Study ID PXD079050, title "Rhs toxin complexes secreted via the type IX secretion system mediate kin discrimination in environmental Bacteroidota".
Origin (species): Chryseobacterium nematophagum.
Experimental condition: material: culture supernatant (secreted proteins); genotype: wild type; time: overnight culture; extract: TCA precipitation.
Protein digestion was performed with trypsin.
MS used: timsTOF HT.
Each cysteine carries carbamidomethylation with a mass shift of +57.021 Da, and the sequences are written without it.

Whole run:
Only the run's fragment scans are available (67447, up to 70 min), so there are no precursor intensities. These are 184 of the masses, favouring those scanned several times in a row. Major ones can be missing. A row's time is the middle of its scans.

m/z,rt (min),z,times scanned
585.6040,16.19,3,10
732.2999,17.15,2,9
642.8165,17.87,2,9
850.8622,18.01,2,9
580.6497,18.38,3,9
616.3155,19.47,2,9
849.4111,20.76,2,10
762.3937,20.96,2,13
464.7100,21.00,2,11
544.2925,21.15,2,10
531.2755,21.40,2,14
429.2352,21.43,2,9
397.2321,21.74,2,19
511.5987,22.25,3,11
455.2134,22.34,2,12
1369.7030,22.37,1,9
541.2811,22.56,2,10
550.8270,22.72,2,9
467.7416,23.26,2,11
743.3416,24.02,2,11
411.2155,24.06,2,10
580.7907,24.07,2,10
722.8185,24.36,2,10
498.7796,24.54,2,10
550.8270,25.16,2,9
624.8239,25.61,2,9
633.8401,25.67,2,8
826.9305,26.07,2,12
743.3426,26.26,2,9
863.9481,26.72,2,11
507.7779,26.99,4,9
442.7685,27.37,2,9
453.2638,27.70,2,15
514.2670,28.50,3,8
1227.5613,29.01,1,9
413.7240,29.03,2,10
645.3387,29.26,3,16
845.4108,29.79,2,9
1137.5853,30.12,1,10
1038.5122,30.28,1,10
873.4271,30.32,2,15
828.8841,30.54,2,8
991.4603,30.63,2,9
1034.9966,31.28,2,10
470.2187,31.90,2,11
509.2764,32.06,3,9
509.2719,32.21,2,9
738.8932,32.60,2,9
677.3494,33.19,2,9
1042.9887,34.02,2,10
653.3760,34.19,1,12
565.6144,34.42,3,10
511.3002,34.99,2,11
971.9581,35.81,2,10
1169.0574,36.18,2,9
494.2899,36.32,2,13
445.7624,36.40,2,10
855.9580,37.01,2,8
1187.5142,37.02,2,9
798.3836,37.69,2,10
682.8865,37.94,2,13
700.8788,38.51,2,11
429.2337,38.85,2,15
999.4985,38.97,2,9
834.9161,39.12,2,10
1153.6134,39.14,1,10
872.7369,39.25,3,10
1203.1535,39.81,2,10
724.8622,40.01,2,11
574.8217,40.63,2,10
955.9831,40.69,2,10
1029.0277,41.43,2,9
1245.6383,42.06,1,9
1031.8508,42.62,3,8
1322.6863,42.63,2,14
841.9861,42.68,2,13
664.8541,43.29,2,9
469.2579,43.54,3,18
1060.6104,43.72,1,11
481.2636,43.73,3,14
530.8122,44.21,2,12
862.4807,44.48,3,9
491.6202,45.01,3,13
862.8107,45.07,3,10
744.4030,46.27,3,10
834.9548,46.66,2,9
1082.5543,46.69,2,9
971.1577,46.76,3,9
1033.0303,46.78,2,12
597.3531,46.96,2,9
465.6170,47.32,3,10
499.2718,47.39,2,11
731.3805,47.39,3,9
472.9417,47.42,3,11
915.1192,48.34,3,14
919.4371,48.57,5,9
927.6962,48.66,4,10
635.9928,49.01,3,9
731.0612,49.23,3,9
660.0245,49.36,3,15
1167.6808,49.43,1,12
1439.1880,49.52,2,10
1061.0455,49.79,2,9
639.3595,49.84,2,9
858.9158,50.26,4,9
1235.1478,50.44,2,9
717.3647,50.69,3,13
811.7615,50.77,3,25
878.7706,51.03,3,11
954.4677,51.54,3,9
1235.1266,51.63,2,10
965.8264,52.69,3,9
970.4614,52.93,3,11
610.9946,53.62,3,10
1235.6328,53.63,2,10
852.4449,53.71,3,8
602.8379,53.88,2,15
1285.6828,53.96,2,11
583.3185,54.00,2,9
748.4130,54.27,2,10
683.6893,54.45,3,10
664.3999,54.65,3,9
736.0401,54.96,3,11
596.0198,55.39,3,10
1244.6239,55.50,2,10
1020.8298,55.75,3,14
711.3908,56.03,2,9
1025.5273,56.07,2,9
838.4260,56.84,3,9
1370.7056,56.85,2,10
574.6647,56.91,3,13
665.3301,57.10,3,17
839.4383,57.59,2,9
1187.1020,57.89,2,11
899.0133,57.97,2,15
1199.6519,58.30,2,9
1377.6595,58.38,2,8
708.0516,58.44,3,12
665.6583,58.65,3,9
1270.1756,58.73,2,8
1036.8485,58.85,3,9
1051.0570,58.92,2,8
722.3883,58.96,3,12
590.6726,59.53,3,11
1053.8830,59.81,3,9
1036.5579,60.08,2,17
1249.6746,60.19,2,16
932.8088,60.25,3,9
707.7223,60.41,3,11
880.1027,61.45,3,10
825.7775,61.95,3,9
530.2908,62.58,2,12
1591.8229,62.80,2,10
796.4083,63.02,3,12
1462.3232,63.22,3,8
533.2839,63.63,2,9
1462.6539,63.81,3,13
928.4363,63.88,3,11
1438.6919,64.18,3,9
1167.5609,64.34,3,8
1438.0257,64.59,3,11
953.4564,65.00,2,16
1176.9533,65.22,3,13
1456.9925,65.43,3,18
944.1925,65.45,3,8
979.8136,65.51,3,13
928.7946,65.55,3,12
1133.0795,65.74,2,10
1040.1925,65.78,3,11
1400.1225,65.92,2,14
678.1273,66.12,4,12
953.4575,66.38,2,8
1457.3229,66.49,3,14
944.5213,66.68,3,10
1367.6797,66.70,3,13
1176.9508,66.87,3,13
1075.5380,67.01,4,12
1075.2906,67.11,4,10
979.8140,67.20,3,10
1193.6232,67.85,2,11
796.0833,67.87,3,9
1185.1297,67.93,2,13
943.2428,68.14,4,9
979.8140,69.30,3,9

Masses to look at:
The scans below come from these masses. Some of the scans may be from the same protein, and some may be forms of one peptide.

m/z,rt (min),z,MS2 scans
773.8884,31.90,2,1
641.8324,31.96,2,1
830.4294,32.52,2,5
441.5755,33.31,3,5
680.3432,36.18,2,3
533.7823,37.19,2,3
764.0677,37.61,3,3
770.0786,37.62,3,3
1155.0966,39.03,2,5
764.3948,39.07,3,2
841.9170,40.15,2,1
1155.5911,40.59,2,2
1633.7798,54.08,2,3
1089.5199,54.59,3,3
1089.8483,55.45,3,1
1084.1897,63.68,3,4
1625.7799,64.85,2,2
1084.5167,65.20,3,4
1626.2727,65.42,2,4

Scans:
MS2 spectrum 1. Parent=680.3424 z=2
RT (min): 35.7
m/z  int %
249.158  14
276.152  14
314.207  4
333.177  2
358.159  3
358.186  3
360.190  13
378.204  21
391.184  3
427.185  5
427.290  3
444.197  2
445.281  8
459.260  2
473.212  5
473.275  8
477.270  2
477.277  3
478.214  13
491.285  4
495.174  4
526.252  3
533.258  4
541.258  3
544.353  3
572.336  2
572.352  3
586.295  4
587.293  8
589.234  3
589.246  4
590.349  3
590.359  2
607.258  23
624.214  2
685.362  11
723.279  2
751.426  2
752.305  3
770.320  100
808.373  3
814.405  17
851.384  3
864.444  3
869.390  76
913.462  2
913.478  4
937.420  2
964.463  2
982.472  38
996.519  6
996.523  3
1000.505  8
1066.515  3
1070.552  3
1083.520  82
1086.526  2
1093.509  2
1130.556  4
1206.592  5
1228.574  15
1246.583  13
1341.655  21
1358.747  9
Assignments: 276.152 -> y2, 391.184 -> y3, 478.214 -> y4, 607.258 -> y5, 770.320 -> y6, 869.390 -> y7, 982.472 -> y8, 1083.520 -> y9, 1246.583 -> y10, 378.204 -> b3, 491.285 -> b4, 590.359 -> b5, 589.246 -> y5-H2O, 752.305 -> y6-H2O, 851.384 -> y7-H2O, 964.463 -> y8-H2O, 533.258 -> y9-H2O 2+, 1228.574 -> y10-H2O, 360.190 -> b3-H2O, 473.275 -> b4-H2O, 572.352 -> b5-H2O, 864.444 -> b7-H2O, 1066.515 -> b9-H2O, 249.158 -> a2, 314.207 -> int(TLV), 477.270 -> int(YTLV), 495.174 -> int(YESD)
Possible sequences:
* LYTLVYESDEK [almost certain]
Source protein: Thiol-activated cytolysin (D1632_04110, A0A3M7LGC3)

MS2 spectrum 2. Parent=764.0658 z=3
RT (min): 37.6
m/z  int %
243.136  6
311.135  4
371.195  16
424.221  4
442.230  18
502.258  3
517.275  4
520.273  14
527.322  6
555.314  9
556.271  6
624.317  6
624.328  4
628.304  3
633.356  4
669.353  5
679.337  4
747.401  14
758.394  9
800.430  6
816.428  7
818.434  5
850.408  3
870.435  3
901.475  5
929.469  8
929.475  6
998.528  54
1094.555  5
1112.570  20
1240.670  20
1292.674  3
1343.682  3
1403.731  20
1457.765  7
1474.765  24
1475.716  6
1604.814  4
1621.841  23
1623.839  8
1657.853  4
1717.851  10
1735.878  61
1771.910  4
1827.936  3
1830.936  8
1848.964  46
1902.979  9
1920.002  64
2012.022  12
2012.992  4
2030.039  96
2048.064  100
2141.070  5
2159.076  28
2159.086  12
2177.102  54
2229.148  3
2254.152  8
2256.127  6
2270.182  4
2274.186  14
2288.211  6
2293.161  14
Assignments: 520.273 -> y5, 633.356 -> y6, 747.401 -> y7, 818.434 -> y8, 901.475 -> y9, 998.528 -> y10, 1112.570 -> y11, 1240.670 -> y12, 1403.731 -> y13, 1474.765 -> y14, 1621.841 -> y15, 1735.878 -> y16, 1848.964 -> y17, 1920.002 -> y18, 2048.064 -> y19, 2177.102 -> y20, 243.136 -> b2, 371.195 -> b3, 442.230 -> b4, 555.314 -> b5, 669.353 -> b6, 816.428 -> b7, 1292.674 -> b11, 1657.853 -> b15, 929.475 -> b17 2+, 502.258 -> y5-H2O, 800.430 -> y8-H2O, 1094.555 -> y11-H2O, 1604.814 -> y15-NH3, 1717.851 -> y16-H2O, 1830.936 -> y17-H2O, 1902.979 -> y18-NH3, 2030.039 -> y19-H2O, 2159.086 -> y20-H2O, 424.221 -> b4-H2O, 870.435 -> b8-NH3, 527.322 -> a5, 758.394 -> precursor-NH3 3+
Possible sequences:
* IEQALNFAYKNPT[Dehydrated]ANISASQK [highly likely]
Source protein: Thiol-activated cytolysin (D1632_04110, A0A3M7LGC3)

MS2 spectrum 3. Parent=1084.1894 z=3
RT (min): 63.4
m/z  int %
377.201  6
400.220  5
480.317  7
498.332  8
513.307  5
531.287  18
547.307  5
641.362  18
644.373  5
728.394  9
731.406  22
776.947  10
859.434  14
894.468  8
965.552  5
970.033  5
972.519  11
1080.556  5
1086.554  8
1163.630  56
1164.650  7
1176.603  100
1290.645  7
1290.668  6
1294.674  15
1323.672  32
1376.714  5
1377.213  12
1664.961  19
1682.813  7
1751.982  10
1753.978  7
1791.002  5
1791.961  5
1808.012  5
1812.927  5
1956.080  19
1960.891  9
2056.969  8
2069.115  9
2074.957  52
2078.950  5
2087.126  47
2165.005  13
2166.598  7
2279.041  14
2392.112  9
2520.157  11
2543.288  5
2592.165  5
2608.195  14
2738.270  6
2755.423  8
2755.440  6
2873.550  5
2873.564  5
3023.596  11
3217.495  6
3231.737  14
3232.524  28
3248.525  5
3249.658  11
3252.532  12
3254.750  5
Assignments: 531.287 -> y4, 644.373 -> y5, 731.406 -> y6, 894.468 -> y7, 1176.603 -> y10, 1323.672 -> y11, 1682.813 -> y15, 1960.891 -> y17, 2165.005 -> y19, 2279.041 -> y20, 2392.112 -> y21, 2738.270 -> y24, 400.220 -> b4, 513.307 -> b5, 641.362 -> b6, 728.394 -> b7, 859.434 -> b8, 972.519 -> b9, 1086.554 -> b10, 1290.645 -> b12, 2074.957 -> b19, 2520.157 -> b23, 2592.165 -> y23-H2O
Possible sequences:
* VQTALQSMLNGFYDSGTNFPANYSIDIQR [almost certain]
Source protein: Thiol-activated cytolysin (D1632_04110, A0A3M7LGC3)
Probable second peptide in the scan: LILSAPLGSNKTEINLSGFMPGSYIVAVETK [z=3] - 377.201 -> y3, 498.332 -> b5, 547.307 -> y5, 1163.630 -> y11, 1294.674 -> y12, 1664.961 -> b16, 1751.982 -> b17, 1812.927 -> y17, 1956.080 -> b19, 2087.126 -> b20, 2873.550 -> b28, 3023.596 -> y29

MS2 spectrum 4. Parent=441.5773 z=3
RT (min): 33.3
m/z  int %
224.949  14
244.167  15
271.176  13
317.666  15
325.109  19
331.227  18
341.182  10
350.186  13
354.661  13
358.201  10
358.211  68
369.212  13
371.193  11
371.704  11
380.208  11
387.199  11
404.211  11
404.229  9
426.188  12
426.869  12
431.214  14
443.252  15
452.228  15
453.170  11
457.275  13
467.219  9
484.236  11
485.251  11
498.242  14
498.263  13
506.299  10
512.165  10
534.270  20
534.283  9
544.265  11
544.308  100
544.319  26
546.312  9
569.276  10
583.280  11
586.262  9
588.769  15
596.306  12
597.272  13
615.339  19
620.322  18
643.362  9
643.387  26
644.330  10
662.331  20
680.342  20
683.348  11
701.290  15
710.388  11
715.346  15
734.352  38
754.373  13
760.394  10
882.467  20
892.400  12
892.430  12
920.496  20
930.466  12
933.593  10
Assignments: 244.167 -> y2, 358.211 -> y3, 457.275 -> y4, 544.308 -> y5, 643.387 -> y6, 404.229 -> b3, 680.342 -> b5, 341.182 -> y3-NH3, 387.199 -> b3-NH3, 534.270 -> b4-NH3, 662.331 -> b5-H2O
Possible sequences:
* QKFFEVSVNPK [almost certain]
Source protein: Thiol-activated cytolysin (D1632_04110, A0A3M7LGC3)

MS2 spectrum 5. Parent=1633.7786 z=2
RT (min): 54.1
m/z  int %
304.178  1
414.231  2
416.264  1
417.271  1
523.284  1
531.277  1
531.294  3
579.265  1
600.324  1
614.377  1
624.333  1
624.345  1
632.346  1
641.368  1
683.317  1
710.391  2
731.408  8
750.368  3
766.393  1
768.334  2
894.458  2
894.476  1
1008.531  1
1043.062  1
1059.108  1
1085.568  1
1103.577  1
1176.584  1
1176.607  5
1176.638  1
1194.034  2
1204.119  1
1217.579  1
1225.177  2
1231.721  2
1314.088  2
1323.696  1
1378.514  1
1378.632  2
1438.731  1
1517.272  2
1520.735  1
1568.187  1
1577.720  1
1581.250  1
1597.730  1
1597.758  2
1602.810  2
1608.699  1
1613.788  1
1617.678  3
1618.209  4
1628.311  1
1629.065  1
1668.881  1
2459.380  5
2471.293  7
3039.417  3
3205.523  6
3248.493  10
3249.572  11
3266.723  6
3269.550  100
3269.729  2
Relative to scan 3, this peptide measures about 16.00 Da heavier. Shared peaks include that scan's b6, y4, y6, y7, y10 and y11.
Assignments: 416.264 -> y3, 531.294 -> y4, 731.408 -> y6, 894.476 -> y7, 1008.531 -> y8, 1176.607 -> y10, 1323.696 -> y11, 3039.417 -> y27, 641.368 -> b6, 624.333 -> b6-NH3, 710.391 -> b7-H2O
Possible sequences:
* VQTALQSM[Oxidation]LNGFYDSGTNFPANYSIDIQR [highly likely]
Source protein: Thiol-activated cytolysin (D1632_04110, A0A3M7LGC3)

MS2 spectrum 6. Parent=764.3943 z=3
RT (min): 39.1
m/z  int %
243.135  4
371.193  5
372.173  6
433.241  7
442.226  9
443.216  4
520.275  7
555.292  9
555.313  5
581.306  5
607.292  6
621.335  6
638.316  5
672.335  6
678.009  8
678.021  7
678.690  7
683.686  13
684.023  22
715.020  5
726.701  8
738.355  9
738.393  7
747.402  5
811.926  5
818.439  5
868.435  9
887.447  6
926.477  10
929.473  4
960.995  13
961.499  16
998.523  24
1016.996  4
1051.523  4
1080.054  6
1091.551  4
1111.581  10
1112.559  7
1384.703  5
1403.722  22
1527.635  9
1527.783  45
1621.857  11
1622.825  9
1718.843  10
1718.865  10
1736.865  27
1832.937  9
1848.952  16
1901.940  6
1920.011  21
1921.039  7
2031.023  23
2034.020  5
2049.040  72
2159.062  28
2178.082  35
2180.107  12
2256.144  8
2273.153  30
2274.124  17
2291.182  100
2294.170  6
Relative to scan 2, the neutral mass is about 0.99 Da heavier. Recurring here: that scan's b2, b3, b4, b5, y5, y7 and y8. Moved by the same mass: that scan's y15 to 1622.825, y16 to 1736.865, y19 to 2049.040, y20 to 2178.082.
Assignments: 433.241 -> y4, 520.275 -> y5, 747.402 -> y7, 818.439 -> y8, 621.335 -> y12 2+, 1622.825 -> y15, 1736.865 -> y16, 960.995 -> y18 2+, 2049.040 -> y19, 683.686 -> y19 3+, 2178.082 -> y20, 726.701 -> y20 3+, 243.135 -> b2, 371.193 -> b3, 442.226 -> b4, 555.313 -> b5, 638.316 -> b11 2+, 998.523 -> y10-H2O, 1718.843 -> y16-H2O, 1832.937 -> y17-NH3, 2031.023 -> y19-H2O, 581.306 -> b10-NH3 2+, 2291.182 -> precursor, 684.023 -> y19 3+ M+1, 961.499 -> y18 2+ M+1
Possible sequences:
* IEQALNFAYKN[Ammonia-loss]PTANISASQK [more likely than not]
* IEQALN[Ammonia-loss]FAYKNPTANISASQK [less likely]
Source protein: Thiol-activated cytolysin (D1632_04110, A0A3M7LGC3), if the peptide is right

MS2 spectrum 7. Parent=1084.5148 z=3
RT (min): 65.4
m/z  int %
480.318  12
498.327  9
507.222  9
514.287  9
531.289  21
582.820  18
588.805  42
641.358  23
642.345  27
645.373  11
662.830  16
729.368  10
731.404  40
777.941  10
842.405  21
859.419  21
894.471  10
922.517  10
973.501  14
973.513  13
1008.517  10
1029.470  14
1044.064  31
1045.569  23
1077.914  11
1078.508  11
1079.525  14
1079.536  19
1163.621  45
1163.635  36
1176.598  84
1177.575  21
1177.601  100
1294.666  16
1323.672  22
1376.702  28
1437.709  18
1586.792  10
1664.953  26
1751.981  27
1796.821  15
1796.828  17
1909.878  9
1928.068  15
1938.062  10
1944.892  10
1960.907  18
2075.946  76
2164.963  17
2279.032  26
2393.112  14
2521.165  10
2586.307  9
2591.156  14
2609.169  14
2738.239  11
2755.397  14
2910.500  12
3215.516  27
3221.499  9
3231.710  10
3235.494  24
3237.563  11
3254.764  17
Against scan 3, this peptide measures about 0.98 Da heavier. The peaks in common include that scan's y6, y7, y10, y11, y17, y19, y20 and y24. Moved by the same mass: scan 3's b5 to 514.287, b6 to 642.345, b7 to 729.368, b9 to 973.501, b19 to 2075.946.
Assignments: 531.289 -> y4, 731.404 -> y6, 894.471 -> y7, 1008.517 -> y8, 1079.536 -> y9, 1176.598 -> y10, 588.805 -> y10 2+, 1323.672 -> y11, 1437.709 -> y12, 1960.907 -> y17, 2164.963 -> y19, 2279.032 -> y20, 2738.239 -> y24, 514.287 -> b5, 642.345 -> b6, 729.368 -> b7, 973.501 -> b9, 2075.946 -> b19, 2521.165 -> b23, 842.405 -> b8-H2O, 1796.821 -> b17-H2O, 2591.156 -> b24-NH3, 1078.508 -> precursor-H2O 3+, 1177.601 -> y10 M+1
Possible sequences:
* VQ[Deamidated]TALQSMLNGFYDSGTNFPANYSIDIQR [highly likely]
Source protein: Thiol-activated cytolysin (D1632_04110, A0A3M7LGC3)

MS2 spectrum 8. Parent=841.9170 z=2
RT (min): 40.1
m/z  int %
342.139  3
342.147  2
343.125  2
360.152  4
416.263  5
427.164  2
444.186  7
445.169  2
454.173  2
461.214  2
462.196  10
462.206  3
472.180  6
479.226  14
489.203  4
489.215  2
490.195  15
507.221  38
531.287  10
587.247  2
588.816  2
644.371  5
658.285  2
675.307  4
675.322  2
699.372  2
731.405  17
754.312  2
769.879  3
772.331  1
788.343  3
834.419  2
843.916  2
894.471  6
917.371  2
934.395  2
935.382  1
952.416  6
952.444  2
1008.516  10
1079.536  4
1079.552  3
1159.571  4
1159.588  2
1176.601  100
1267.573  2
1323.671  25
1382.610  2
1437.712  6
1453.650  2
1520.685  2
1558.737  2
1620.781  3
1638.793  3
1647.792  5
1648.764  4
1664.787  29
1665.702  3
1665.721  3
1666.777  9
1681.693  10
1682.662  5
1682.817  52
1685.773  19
Against scan 3, the neutral mass is about 1567.73 Da lighter. Shared peaks include scan 3's y4, y5, y6, y7, y10 and y11. Shifted by that mass: that scan's b19 to 507.221 (b5 here), b23 to 952.416 (b9 here).
Assignments: 416.263 -> y3, 531.287 -> y4, 644.371 -> y5, 731.405 -> y6, 894.471 -> y7, 1008.516 -> y8, 1079.552 -> y9, 1176.601 -> y10, 1323.671 -> y11, 1437.712 -> y12, 769.879 -> y13 2+, 360.152 -> b4, 507.221 -> b5, 675.307 -> b7, 952.416 -> b9, 1267.573 -> b12, 1159.571 -> y10-NH3, 342.139 -> b4-H2O, 343.125 -> b4-NH3, 489.215 -> b5-H2O, 490.195 -> b5-NH3, 587.247 -> b6-NH3, 658.285 -> b7-NH3, 772.331 -> b8-NH3, 934.395 -> b9-H2O, 935.382 -> b9-NH3, 479.226 -> a5, 1682.817 -> precursor
Possible sequences:
* SGTNFPANYSIDIQR [almost certain]
Source protein: Thiol-activated cytolysin (D1632_04110, A0A3M7LGC3)

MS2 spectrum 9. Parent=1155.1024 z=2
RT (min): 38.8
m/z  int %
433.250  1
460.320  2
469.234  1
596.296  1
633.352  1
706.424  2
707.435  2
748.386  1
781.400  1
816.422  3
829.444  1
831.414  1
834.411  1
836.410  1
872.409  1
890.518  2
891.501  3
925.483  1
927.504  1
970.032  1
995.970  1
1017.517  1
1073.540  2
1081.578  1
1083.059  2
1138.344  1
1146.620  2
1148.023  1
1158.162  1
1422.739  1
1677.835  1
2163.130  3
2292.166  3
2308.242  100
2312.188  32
Against scan 2, the neutral mass is about 19.01 Da heavier. The peaks in common include scan 2's b7 and y6. Moved by the same mass: scan 2's y13 to 1422.739.
Assignments: 633.352 -> y6, 748.386 -> y7, 1017.517 -> y10, 1422.739 -> y13, 816.422 -> b7, 781.400 -> b14 2+, 925.483 -> y17-H2O 2+, 1073.540 -> b20-NH3 2+
Possible sequences:
* IEQALNFAYKNPTAN[Deamidated]ISASQK [more likely than not]
* IEQALNFAYKNPTANISASQ[Deamidated]K [less likely]
Source protein: Thiol-activated cytolysin (D1632_04110, A0A3M7LGC3), if the peptide is right

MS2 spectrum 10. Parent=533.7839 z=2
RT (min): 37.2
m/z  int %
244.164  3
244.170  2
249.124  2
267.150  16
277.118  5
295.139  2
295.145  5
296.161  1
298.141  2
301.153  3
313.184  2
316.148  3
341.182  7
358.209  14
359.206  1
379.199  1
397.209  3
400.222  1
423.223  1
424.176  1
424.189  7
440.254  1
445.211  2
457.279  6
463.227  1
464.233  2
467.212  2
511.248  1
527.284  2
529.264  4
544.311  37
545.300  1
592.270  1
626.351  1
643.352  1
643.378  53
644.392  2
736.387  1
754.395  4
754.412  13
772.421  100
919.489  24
Against scan 4, this peptide measures about 256.16 Da lighter. Recurring here: scan 4's y2, y3, y4, y5 and y6. Moved by the same mass: that scan's b5 to 424.189 (b3 here).
Assignments: 244.164 -> y2, 358.209 -> y3, 457.279 -> y4, 544.311 -> y5, 643.378 -> y6, 772.421 -> y7, 919.489 -> y8, 295.145 -> b2, 424.189 -> b3, 341.182 -> y3-NH3, 440.254 -> y4-NH3, 527.284 -> y5-NH3, 626.351 -> y6-NH3, 313.184 -> y6-H2O 2+, 754.412 -> y7-H2O, 267.150 -> a2, 249.124 -> int(FE-CO), 277.118 -> int(FE), 298.141 -> int(EVS-H2O), 301.153 -> int(SVN), 316.148 -> int(EVS), 400.222 -> int(VSVN)
Possible sequences:
* FFEVSVNPK [almost certain]
Source protein: Thiol-activated cytolysin (D1632_04110, A0A3M7LGC3)

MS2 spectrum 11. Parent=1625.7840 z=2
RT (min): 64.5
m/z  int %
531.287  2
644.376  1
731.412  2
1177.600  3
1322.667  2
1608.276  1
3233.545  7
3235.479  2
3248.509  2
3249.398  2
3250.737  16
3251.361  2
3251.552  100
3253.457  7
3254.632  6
Same neutral mass as scan 3, in a different charge state. The peaks in common include that scan's y4, y5 and y6.
Assignments: 531.287 -> y4, 644.376 -> y5, 731.412 -> y6
Possible sequences:
* VQTALQSMLNGFYDSGTNFPANYSIDIQR [about even]
Source protein: Thiol-activated cytolysin (D1632_04110, A0A3M7LGC3), if the peptide is right

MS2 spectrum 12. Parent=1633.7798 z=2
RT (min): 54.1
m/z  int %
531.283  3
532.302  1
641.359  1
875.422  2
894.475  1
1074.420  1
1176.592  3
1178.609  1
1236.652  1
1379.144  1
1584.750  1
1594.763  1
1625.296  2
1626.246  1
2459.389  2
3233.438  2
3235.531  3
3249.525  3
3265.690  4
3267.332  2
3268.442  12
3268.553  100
Same precursor as scan 5 and at about the same time. The peaks in common include scan 5's b6, y4, y7 and y10.
Assignments: 531.283 -> y4, 894.475 -> y7, 1176.592 -> y10, 641.359 -> b6, 875.422 -> b8, 1584.750 -> b14
Possible sequences:
* VQTALQSM[Oxidation]LNGFYDSGTNFPANYSIDIQR [about even]
Source protein: Thiol-activated cytolysin (D1632_04110, A0A3M7LGC3), if the peptide is right

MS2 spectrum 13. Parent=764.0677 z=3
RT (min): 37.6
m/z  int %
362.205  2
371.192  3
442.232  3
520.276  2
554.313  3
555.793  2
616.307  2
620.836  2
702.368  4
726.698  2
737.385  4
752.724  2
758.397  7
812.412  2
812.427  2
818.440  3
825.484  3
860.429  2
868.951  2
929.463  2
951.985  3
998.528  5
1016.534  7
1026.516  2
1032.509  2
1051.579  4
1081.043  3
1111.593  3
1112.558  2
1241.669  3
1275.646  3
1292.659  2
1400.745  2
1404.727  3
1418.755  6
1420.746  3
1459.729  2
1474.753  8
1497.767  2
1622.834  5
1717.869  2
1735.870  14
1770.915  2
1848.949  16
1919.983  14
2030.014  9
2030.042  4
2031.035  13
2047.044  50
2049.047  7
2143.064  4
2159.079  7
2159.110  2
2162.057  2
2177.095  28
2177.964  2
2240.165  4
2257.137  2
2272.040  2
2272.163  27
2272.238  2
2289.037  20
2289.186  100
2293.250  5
Same precursor as scan 2 and at about the same time. Recurring here: scan 2's y8, y10, y11, y14, y16, y17, y18 and y20.
Assignments: 362.205 -> y3, 520.276 -> y5, 818.440 -> y8, 998.528 -> y10, 1112.558 -> y11, 620.836 -> y12 2+, 702.368 -> y13 2+, 1474.753 -> y14, 1735.870 -> y16, 1848.949 -> y17, 1919.983 -> y18, 2177.095 -> y20, 371.192 -> b3, 442.232 -> b4, 1292.659 -> b11, 1770.915 -> b16, 929.463 -> b17 2+, 1717.869 -> y16-H2O, 951.985 -> y18-NH3 2+, 2030.042 -> y19-H2O, 2031.035 -> y19-NH3, 2159.079 -> y20-H2O, 1032.509 -> b9-H2O, 1275.646 -> b11-NH3, 758.397 -> precursor-NH3 3+
Possible sequences:
* IEQALNFAYKNPT[Dehydrated]ANISASQK [highly likely]
Source protein: Thiol-activated cytolysin (D1632_04110, A0A3M7LGC3)

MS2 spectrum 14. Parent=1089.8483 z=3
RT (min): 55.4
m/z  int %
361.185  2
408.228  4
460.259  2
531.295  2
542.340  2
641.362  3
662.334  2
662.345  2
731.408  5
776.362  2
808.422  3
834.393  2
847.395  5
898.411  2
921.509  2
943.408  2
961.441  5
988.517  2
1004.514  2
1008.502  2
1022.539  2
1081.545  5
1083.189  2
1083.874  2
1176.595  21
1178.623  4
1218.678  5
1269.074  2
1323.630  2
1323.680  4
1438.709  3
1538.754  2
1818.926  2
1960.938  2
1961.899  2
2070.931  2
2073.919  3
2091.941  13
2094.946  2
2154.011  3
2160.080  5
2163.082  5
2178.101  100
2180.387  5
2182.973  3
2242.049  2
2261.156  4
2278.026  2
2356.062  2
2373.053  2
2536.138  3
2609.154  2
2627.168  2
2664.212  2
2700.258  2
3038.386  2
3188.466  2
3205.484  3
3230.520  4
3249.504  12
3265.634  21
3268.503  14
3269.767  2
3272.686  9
Assignments: 531.295 -> y4, 731.408 -> y6, 1008.502 -> y8, 1176.595 -> y10, 1323.680 -> y11, 662.334 -> y11 2+, 1438.709 -> y12, 1961.899 -> y17, 2627.168 -> y23, 641.362 -> b6, 988.517 -> b9, 2091.941 -> b19, 2609.154 -> y23-H2O, 2073.919 -> b19-H2O, 2242.049 -> b21-H2O, 2356.062 -> b22-H2O
Possible sequences:
* VQTALQSM[Oxidation]LNGFYDSGTN[Deamidated]FPANYSIDIQR [about even]
* VQTALQSM[Oxidation]LN[Deamidated]GFYDSGTNFPANYSIDIQR [about even]
Source protein: Thiol-activated cytolysin (D1632_04110, A0A3M7LGC3), if the peptide is right

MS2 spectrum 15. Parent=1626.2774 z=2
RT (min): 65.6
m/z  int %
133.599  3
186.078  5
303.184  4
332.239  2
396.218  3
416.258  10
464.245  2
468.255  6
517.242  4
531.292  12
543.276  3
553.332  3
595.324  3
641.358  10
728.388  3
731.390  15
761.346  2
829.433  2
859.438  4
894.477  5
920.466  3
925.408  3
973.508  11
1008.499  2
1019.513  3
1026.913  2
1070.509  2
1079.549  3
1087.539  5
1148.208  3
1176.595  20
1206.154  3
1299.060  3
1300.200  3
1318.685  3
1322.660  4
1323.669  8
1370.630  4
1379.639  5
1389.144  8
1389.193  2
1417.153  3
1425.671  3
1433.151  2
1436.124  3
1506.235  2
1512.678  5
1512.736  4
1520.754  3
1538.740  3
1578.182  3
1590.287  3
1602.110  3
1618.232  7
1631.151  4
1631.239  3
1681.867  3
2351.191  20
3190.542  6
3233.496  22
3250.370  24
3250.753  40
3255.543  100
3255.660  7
The same neutral mass as scan 7, at another charge and at about the same time. A modification may sit on another residue here, which would move the fragments between the two sites. Shared peaks include scan 7's y4, y6, y7, y8, y9, y10 and y11.
Assignments: 416.258 -> y3, 531.292 -> y4, 731.390 -> y6, 894.477 -> y7, 1008.499 -> y8, 1079.549 -> y9, 1176.595 -> y10, 1323.669 -> y11, 1538.740 -> y13, 1512.678 -> y27 2+, 641.358 -> b6, 728.388 -> b7, 859.438 -> b8, 1087.539 -> b10, 1520.754 -> y13-H2O, 1070.509 -> b10-NH3
Possible sequences:
* VQTALQSMLN[Deamidated]GFYDSGTNFPANYSIDIQR [more likely than not]
Source protein: Thiol-activated cytolysin (D1632_04110, A0A3M7LGC3), if the peptide is right

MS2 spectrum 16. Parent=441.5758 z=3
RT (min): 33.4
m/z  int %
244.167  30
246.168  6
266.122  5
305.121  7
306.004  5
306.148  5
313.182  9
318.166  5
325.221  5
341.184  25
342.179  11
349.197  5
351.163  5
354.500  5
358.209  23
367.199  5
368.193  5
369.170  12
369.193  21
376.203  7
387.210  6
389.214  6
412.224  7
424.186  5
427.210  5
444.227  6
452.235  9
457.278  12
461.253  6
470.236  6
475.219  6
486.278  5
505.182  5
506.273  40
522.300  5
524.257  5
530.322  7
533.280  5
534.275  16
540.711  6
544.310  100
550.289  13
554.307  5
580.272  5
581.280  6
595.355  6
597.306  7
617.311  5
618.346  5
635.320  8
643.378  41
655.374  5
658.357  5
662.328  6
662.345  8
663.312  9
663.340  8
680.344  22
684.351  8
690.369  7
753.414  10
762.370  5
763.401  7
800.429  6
Same precursor as scan 4 and at about the same time. The peaks in common include that scan's b5, y2, y3, y4, y5 and y6.
Assignments: 244.167 -> y2, 358.209 -> y3, 457.278 -> y4, 544.310 -> y5, 643.378 -> y6, 680.344 -> b5, 341.184 -> y3-NH3, 534.275 -> b4-NH3, 662.328 -> b5-H2O, 663.312 -> b5-NH3, 424.186 -> int(FFE)
Possible sequences:
* QKFFEVSVNPK [almost certain]
Source protein: Thiol-activated cytolysin (D1632_04110, A0A3M7LGC3)

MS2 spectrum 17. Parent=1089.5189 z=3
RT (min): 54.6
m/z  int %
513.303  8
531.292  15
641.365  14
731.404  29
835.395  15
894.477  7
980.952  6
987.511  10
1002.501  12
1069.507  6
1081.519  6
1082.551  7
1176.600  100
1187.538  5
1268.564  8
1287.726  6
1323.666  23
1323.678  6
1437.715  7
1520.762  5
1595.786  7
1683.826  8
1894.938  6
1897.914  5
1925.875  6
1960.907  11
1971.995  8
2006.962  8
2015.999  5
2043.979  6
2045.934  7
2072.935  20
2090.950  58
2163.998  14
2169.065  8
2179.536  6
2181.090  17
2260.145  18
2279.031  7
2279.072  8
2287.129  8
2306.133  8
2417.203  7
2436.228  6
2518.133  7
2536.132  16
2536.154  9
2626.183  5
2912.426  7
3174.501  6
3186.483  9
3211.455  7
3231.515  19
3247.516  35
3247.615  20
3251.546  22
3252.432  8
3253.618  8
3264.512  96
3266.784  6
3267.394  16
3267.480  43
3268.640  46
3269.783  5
The same neutral mass as scan 5, at another charge and at about the same time. Recurring here: that scan's b6, y4, y6, y7 and y10.
Assignments: 531.292 -> y4, 731.404 -> y6, 894.477 -> y7, 1176.600 -> y10, 1323.666 -> y11, 1437.715 -> y12, 1595.786 -> y14, 1960.907 -> y17, 980.952 -> y17 2+, 2279.031 -> y20, 2626.183 -> y23, 513.303 -> b5, 641.365 -> b6, 2090.950 -> b19, 2536.154 -> b23, 1520.762 -> y13-H2O, 1925.875 -> b18-H2O, 2072.935 -> b19-H2O, 2518.133 -> b23-H2O
Possible sequences:
* VQTALQSM[Oxidation]LNGFYDSGTNFPANYSIDIQR [highly likely]
Source protein: Thiol-activated cytolysin (D1632_04110, A0A3M7LGC3)

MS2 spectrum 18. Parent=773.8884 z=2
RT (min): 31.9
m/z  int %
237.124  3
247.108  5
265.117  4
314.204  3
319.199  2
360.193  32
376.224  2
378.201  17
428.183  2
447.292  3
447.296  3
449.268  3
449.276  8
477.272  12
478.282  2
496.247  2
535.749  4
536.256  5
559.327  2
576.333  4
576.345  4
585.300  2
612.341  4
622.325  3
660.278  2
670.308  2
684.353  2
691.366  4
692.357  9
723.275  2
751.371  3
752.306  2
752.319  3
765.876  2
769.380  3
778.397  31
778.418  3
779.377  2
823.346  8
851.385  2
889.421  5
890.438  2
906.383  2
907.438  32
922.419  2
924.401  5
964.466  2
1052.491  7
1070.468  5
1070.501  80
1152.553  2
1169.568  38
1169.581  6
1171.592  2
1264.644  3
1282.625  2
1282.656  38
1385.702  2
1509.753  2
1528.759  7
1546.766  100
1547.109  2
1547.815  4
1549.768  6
Assignments: 319.199 -> y3, 447.292 -> y4, 576.333 -> y5, 691.366 -> y6, 778.397 -> y7, 907.438 -> y8, 1070.501 -> y9, 535.749 -> y9 2+, 1169.568 -> y10, 1282.656 -> y11, 692.357 -> y12 2+, 265.117 -> b2, 378.201 -> b3, 477.272 -> b4, 769.380 -> b6, 889.421 -> y8-H2O, 1052.491 -> y9-H2O, 1152.553 -> y10-NH3, 1264.644 -> y11-H2O, 247.108 -> b2-H2O, 360.193 -> b3-H2O, 622.325 -> b5-H2O, 751.371 -> b6-H2O, 237.124 -> a2, 449.276 -> a4, 1546.766 -> precursor, 376.224 -> int(LVY)
Possible sequences:
* YTLVYESDEKATK [almost certain]
Source protein: Thiol-activated cytolysin (D1632_04110, A0A3M7LGC3)

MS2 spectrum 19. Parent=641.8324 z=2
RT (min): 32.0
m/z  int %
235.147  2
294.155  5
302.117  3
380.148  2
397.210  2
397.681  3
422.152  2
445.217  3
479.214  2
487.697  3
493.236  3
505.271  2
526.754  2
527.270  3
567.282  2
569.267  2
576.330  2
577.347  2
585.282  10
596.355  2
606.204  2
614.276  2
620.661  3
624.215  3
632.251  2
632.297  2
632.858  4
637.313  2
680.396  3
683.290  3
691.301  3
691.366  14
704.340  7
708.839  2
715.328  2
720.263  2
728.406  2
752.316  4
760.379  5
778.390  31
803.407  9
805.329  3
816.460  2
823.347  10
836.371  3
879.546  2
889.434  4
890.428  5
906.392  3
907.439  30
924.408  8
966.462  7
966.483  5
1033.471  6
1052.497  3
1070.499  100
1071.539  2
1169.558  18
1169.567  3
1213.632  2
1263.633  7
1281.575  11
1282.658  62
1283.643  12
Relative to scan 18, the neutral mass is about 264.11 Da lighter. The peaks in common include that scan's y5, y6, y7, y8, y9 and y10. Moved by the same mass: scan 18's b6 to 505.271 (b4 here).
Assignments: 576.330 -> y5, 691.366 -> y6, 778.390 -> y7, 907.439 -> y8, 1070.499 -> y9, 1169.567 -> y10, 585.282 -> y10 2+, 505.271 -> b4, 836.371 -> b7, 760.379 -> y7-H2O, 889.434 -> y8-H2O, 445.217 -> y8-H2O 2+, 1052.497 -> y9-H2O, 526.754 -> y9-H2O 2+, 1282.658 -> precursor, 380.148 -> int(YES), 479.214 -> int(VYES)
Possible sequences:
* LVYESDEKATK [almost certain]
Source protein: Thiol-activated cytolysin (D1632_04110, A0A3M7LGC3)

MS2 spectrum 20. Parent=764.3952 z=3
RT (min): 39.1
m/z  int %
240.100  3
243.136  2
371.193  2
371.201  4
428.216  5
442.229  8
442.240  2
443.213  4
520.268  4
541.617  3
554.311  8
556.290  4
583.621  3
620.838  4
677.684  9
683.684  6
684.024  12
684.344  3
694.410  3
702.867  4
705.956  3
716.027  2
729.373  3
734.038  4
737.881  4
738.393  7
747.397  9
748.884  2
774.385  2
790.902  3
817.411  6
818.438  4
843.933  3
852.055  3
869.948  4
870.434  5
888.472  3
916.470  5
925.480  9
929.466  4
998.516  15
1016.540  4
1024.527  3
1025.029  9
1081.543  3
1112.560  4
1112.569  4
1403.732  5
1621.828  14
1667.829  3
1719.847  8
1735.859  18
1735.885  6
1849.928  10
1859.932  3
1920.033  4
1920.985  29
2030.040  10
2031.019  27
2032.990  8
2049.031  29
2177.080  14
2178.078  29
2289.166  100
Assignments: 520.268 -> y5, 747.397 -> y7, 818.438 -> y8, 1016.540 -> y10, 1849.928 -> y17, 925.480 -> y17 2+, 1920.985 -> y18, 2049.031 -> y19, 1025.029 -> y19 2+, 683.684 -> y19 3+, 2178.078 -> y20, 243.136 -> b2, 371.193 -> b3, 442.229 -> b4, 870.434 -> b8, 998.516 -> y10-H2O, 1112.569 -> y11-H2O, 620.838 -> y12-H2O 2+, 1403.732 -> y13-H2O, 702.867 -> y13-NH3 2+, 737.881 -> y14-H2O 2+, 738.393 -> y14-NH3 2+, 1621.828 -> y15-H2O, 1719.847 -> y16-NH3, 916.470 -> y17-H2O 2+, 2031.019 -> y19-H2O, 684.024 -> y19 3+ M+1
Possible sequences:
* IEQALN[Ammonia-loss]FAYKNPTANISASQK [about even]
* IEQALNFAYKN[Ammonia-loss]PTANISASQK [less likely]
Source protein: Thiol-activated cytolysin (D1632_04110, A0A3M7LGC3), if the peptide is right

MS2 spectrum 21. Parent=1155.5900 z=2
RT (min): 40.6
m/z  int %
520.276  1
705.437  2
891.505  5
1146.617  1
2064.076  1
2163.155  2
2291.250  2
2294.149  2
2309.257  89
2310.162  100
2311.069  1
Assignments: 520.276 -> y5
Possible sequences:
* IEQALN[Deamidated]FAYKNPTANISASQK at M+1 [less likely]
* IEQ[Deamidated]ALNFAYKNPTAN[Deamidated]ISASQK [less likely]
* IEQ[Deamidated]ALN[Deamidated]FAYKNPTANISASQK [less likely]
* IEQ[Deamidated]ALNFAYKNPTANISASQK at M+1 [less likely]
Source protein: Thiol-activated cytolysin (D1632_04110, A0A3M7LGC3), if the peptide is right

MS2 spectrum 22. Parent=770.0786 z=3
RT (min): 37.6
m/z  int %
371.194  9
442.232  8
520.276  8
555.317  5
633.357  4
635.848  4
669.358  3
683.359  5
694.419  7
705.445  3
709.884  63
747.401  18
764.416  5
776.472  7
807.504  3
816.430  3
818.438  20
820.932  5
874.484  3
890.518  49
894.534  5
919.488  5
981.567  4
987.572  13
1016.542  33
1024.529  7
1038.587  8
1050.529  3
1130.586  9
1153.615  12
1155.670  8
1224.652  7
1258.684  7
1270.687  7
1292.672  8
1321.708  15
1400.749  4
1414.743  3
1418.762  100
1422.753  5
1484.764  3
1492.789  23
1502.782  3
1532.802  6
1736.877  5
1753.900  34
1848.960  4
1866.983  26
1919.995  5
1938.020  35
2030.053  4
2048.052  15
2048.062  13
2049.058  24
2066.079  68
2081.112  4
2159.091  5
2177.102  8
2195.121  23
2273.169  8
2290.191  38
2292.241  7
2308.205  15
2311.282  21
Against scan 13, the neutral mass is about 18.03 Da heavier. The peaks in common include scan 13's b3, b4, b11, y5 and y8. Moved by the same mass: that scan's y10 to 1016.542, y11 to 1130.586, y14 to 1492.789, y16 to 1753.900, y17 to 1866.983.
Assignments: 520.276 -> y5, 633.357 -> y6, 747.401 -> y7, 818.438 -> y8, 919.488 -> y9, 1016.542 -> y10, 1130.586 -> y11, 1258.684 -> y12, 1492.789 -> y14, 1753.900 -> y16, 1866.983 -> y17, 1938.020 -> y18, 2066.079 -> y19, 2195.121 -> y20, 371.194 -> b3, 442.232 -> b4, 555.317 -> b5, 669.358 -> b6, 816.430 -> b7, 1050.529 -> b9, 1292.672 -> b11, 1736.877 -> y16-NH3, 1848.960 -> y17-H2O, 1919.995 -> y18-H2O, 2048.052 -> y19-H2O, 2049.058 -> y19-NH3, 1024.529 -> y19-H2O 2+, 2177.102 -> y20-H2O, 2308.205 -> precursor
Possible sequences:
* IEQALNFAYKNPTANISASQK [almost certain]
Source protein: Thiol-activated cytolysin (D1632_04110, A0A3M7LGC3)
Probable second peptide in the scan: VKVQHIANPPADGSSIAYTLVK [z=3] - 694.419 -> y6, 705.445 -> b6, 807.504 -> y7, 894.534 -> y8, 981.567 -> y9, 987.572 -> b9, 1038.587 -> y10, 1153.615 -> y11, 1155.670 -> b11, 1224.652 -> y12, 1321.708 -> y13, 1414.743 -> b14, 1418.762 -> y14, 1532.802 -> y15, 2081.112 -> y20

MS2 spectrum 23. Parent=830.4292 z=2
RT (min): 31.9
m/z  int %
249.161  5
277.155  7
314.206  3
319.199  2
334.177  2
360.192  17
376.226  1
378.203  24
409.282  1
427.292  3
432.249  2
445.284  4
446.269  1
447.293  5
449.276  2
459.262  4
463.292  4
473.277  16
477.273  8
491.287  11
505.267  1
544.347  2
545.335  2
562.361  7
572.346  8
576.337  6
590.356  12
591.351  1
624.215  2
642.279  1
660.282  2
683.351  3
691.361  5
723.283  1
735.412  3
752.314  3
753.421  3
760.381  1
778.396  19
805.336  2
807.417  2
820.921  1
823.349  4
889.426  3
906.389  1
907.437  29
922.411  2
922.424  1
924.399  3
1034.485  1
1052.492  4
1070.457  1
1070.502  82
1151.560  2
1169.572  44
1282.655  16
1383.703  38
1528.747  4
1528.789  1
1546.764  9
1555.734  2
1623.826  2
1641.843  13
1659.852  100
Against scan 18, this peptide measures about 113.08 Da heavier. Shared peaks include that scan's y4, y5, y6, y7, y8, y9, y10 and y11. Moved by the same mass: scan 18's b2 to 378.203 (b3 here), b3 to 491.287 (b4 here), b4 to 590.356 (b5 here).
Assignments: 319.199 -> y3, 447.293 -> y4, 576.337 -> y5, 691.361 -> y6, 778.396 -> y7, 907.437 -> y8, 1070.502 -> y9, 1169.572 -> y10, 1282.655 -> y11, 1383.703 -> y12, 1546.764 -> y13, 277.155 -> b2, 378.203 -> b3, 491.287 -> b4, 590.356 -> b5, 753.421 -> b6, 760.381 -> y7-H2O, 889.426 -> y8-H2O, 1052.492 -> y9-H2O, 1151.560 -> y10-H2O, 683.351 -> y12-H2O 2+, 1528.747 -> y13-H2O, 360.192 -> b3-H2O, 473.277 -> b4-H2O, 572.346 -> b5-H2O, 735.412 -> b6-H2O, 249.161 -> a2, 463.292 -> a4, 562.361 -> a5, 1659.852 -> precursor, 314.206 -> int(TLV), 376.226 -> int(LVY), 477.273 -> int(YTLV), 505.267 -> int(LVYE)
Possible sequences:
* LYTLVYESDEKATK [almost certain]
Source protein: Thiol-activated cytolysin (D1632_04110, A0A3M7LGC3)

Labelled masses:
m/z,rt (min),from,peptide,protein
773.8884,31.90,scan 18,YTLVYESDEKATK,Thiol-activated cytolysin (A0A3M7LGC3)
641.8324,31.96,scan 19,LVYESDEKATK,Thiol-activated cytolysin (A0A3M7LGC3)
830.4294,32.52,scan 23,LYTLVYESDEKATK,Thiol-activated cytolysin (A0A3M7LGC3)
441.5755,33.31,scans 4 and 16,QKFFEVSVNPK,Thiol-activated cytolysin (A0A3M7LGC3)
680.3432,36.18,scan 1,LYTLVYESDEK,Thiol-activated cytolysin (A0A3M7LGC3)
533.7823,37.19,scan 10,FFEVSVNPK,Thiol-activated cytolysin (A0A3M7LGC3)
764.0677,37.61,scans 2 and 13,IEQALNFAYKNPT[Dehydrated]ANISASQK,Thiol-activated cytolysin (A0A3M7LGC3)
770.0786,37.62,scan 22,IEQALNFAYKNPTANISASQK,Thiol-activated cytolysin (A0A3M7LGC3)
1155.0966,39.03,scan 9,IEQALNFAYKNPTAN[Deamidated]ISASQK (uncertain),"Thiol-activated cytolysin (A0A3M7LGC3), if the peptide is right"
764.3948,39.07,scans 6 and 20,IEQALNFAYKN[Ammonia-loss]PTANISASQK (uncertain),"Thiol-activated cytolysin (A0A3M7LGC3), if the peptide is right"
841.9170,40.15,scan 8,SGTNFPANYSIDIQR,Thiol-activated cytolysin (A0A3M7LGC3)
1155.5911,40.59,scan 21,IEQALN[Deamidated]FAYKNPTANISASQK at M+1 (only a guess),"Thiol-activated cytolysin (A0A3M7LGC3), if the peptide is right"
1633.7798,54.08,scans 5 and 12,VQTALQSM[Oxidation]LNGFYDSGTNFPANYSIDIQR,Thiol-activated cytolysin (A0A3M7LGC3)
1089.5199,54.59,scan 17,VQTALQSM[Oxidation]LNGFYDSGTNFPANYSIDIQR,Thiol-activated cytolysin (A0A3M7LGC3)
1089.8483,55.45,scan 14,VQTALQSM[Oxidation]LNGFYDSGTN[Deamidated]FPANYSIDIQR (only a guess),"Thiol-activated cytolysin (A0A3M7LGC3), if the peptide is right"
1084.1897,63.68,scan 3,VQTALQSMLNGFYDSGTNFPANYSIDIQR,Thiol-activated cytolysin (A0A3M7LGC3)
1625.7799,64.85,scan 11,VQTALQSMLNGFYDSGTNFPANYSIDIQR (uncertain),"Thiol-activated cytolysin (A0A3M7LGC3), if the peptide is right"
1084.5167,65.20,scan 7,VQ[Deamidated]TALQSMLNGFYDSGTNFPANYSIDIQR,Thiol-activated cytolysin (A0A3M7LGC3)
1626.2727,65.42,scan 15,VQTALQSMLN[Deamidated]GFYDSGTNFPANYSIDIQR (uncertain),"Thiol-activated cytolysin (A0A3M7LGC3), if the peptide is right"

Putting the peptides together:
- Scans 1, 2, 3, 4, 5, 7, 8, 10, 13, 16, 17, 18, 19, 22 and 23: 9 peptides of Thiol-activated cytolysin (D1632_04110, A0A3M7LGC3). These scans cover residues 147-175, 219-229 and 269-303 of its 535 residues. Scans 6, 9, 11, 12, 14, 15, 20 and 21 may belong here too.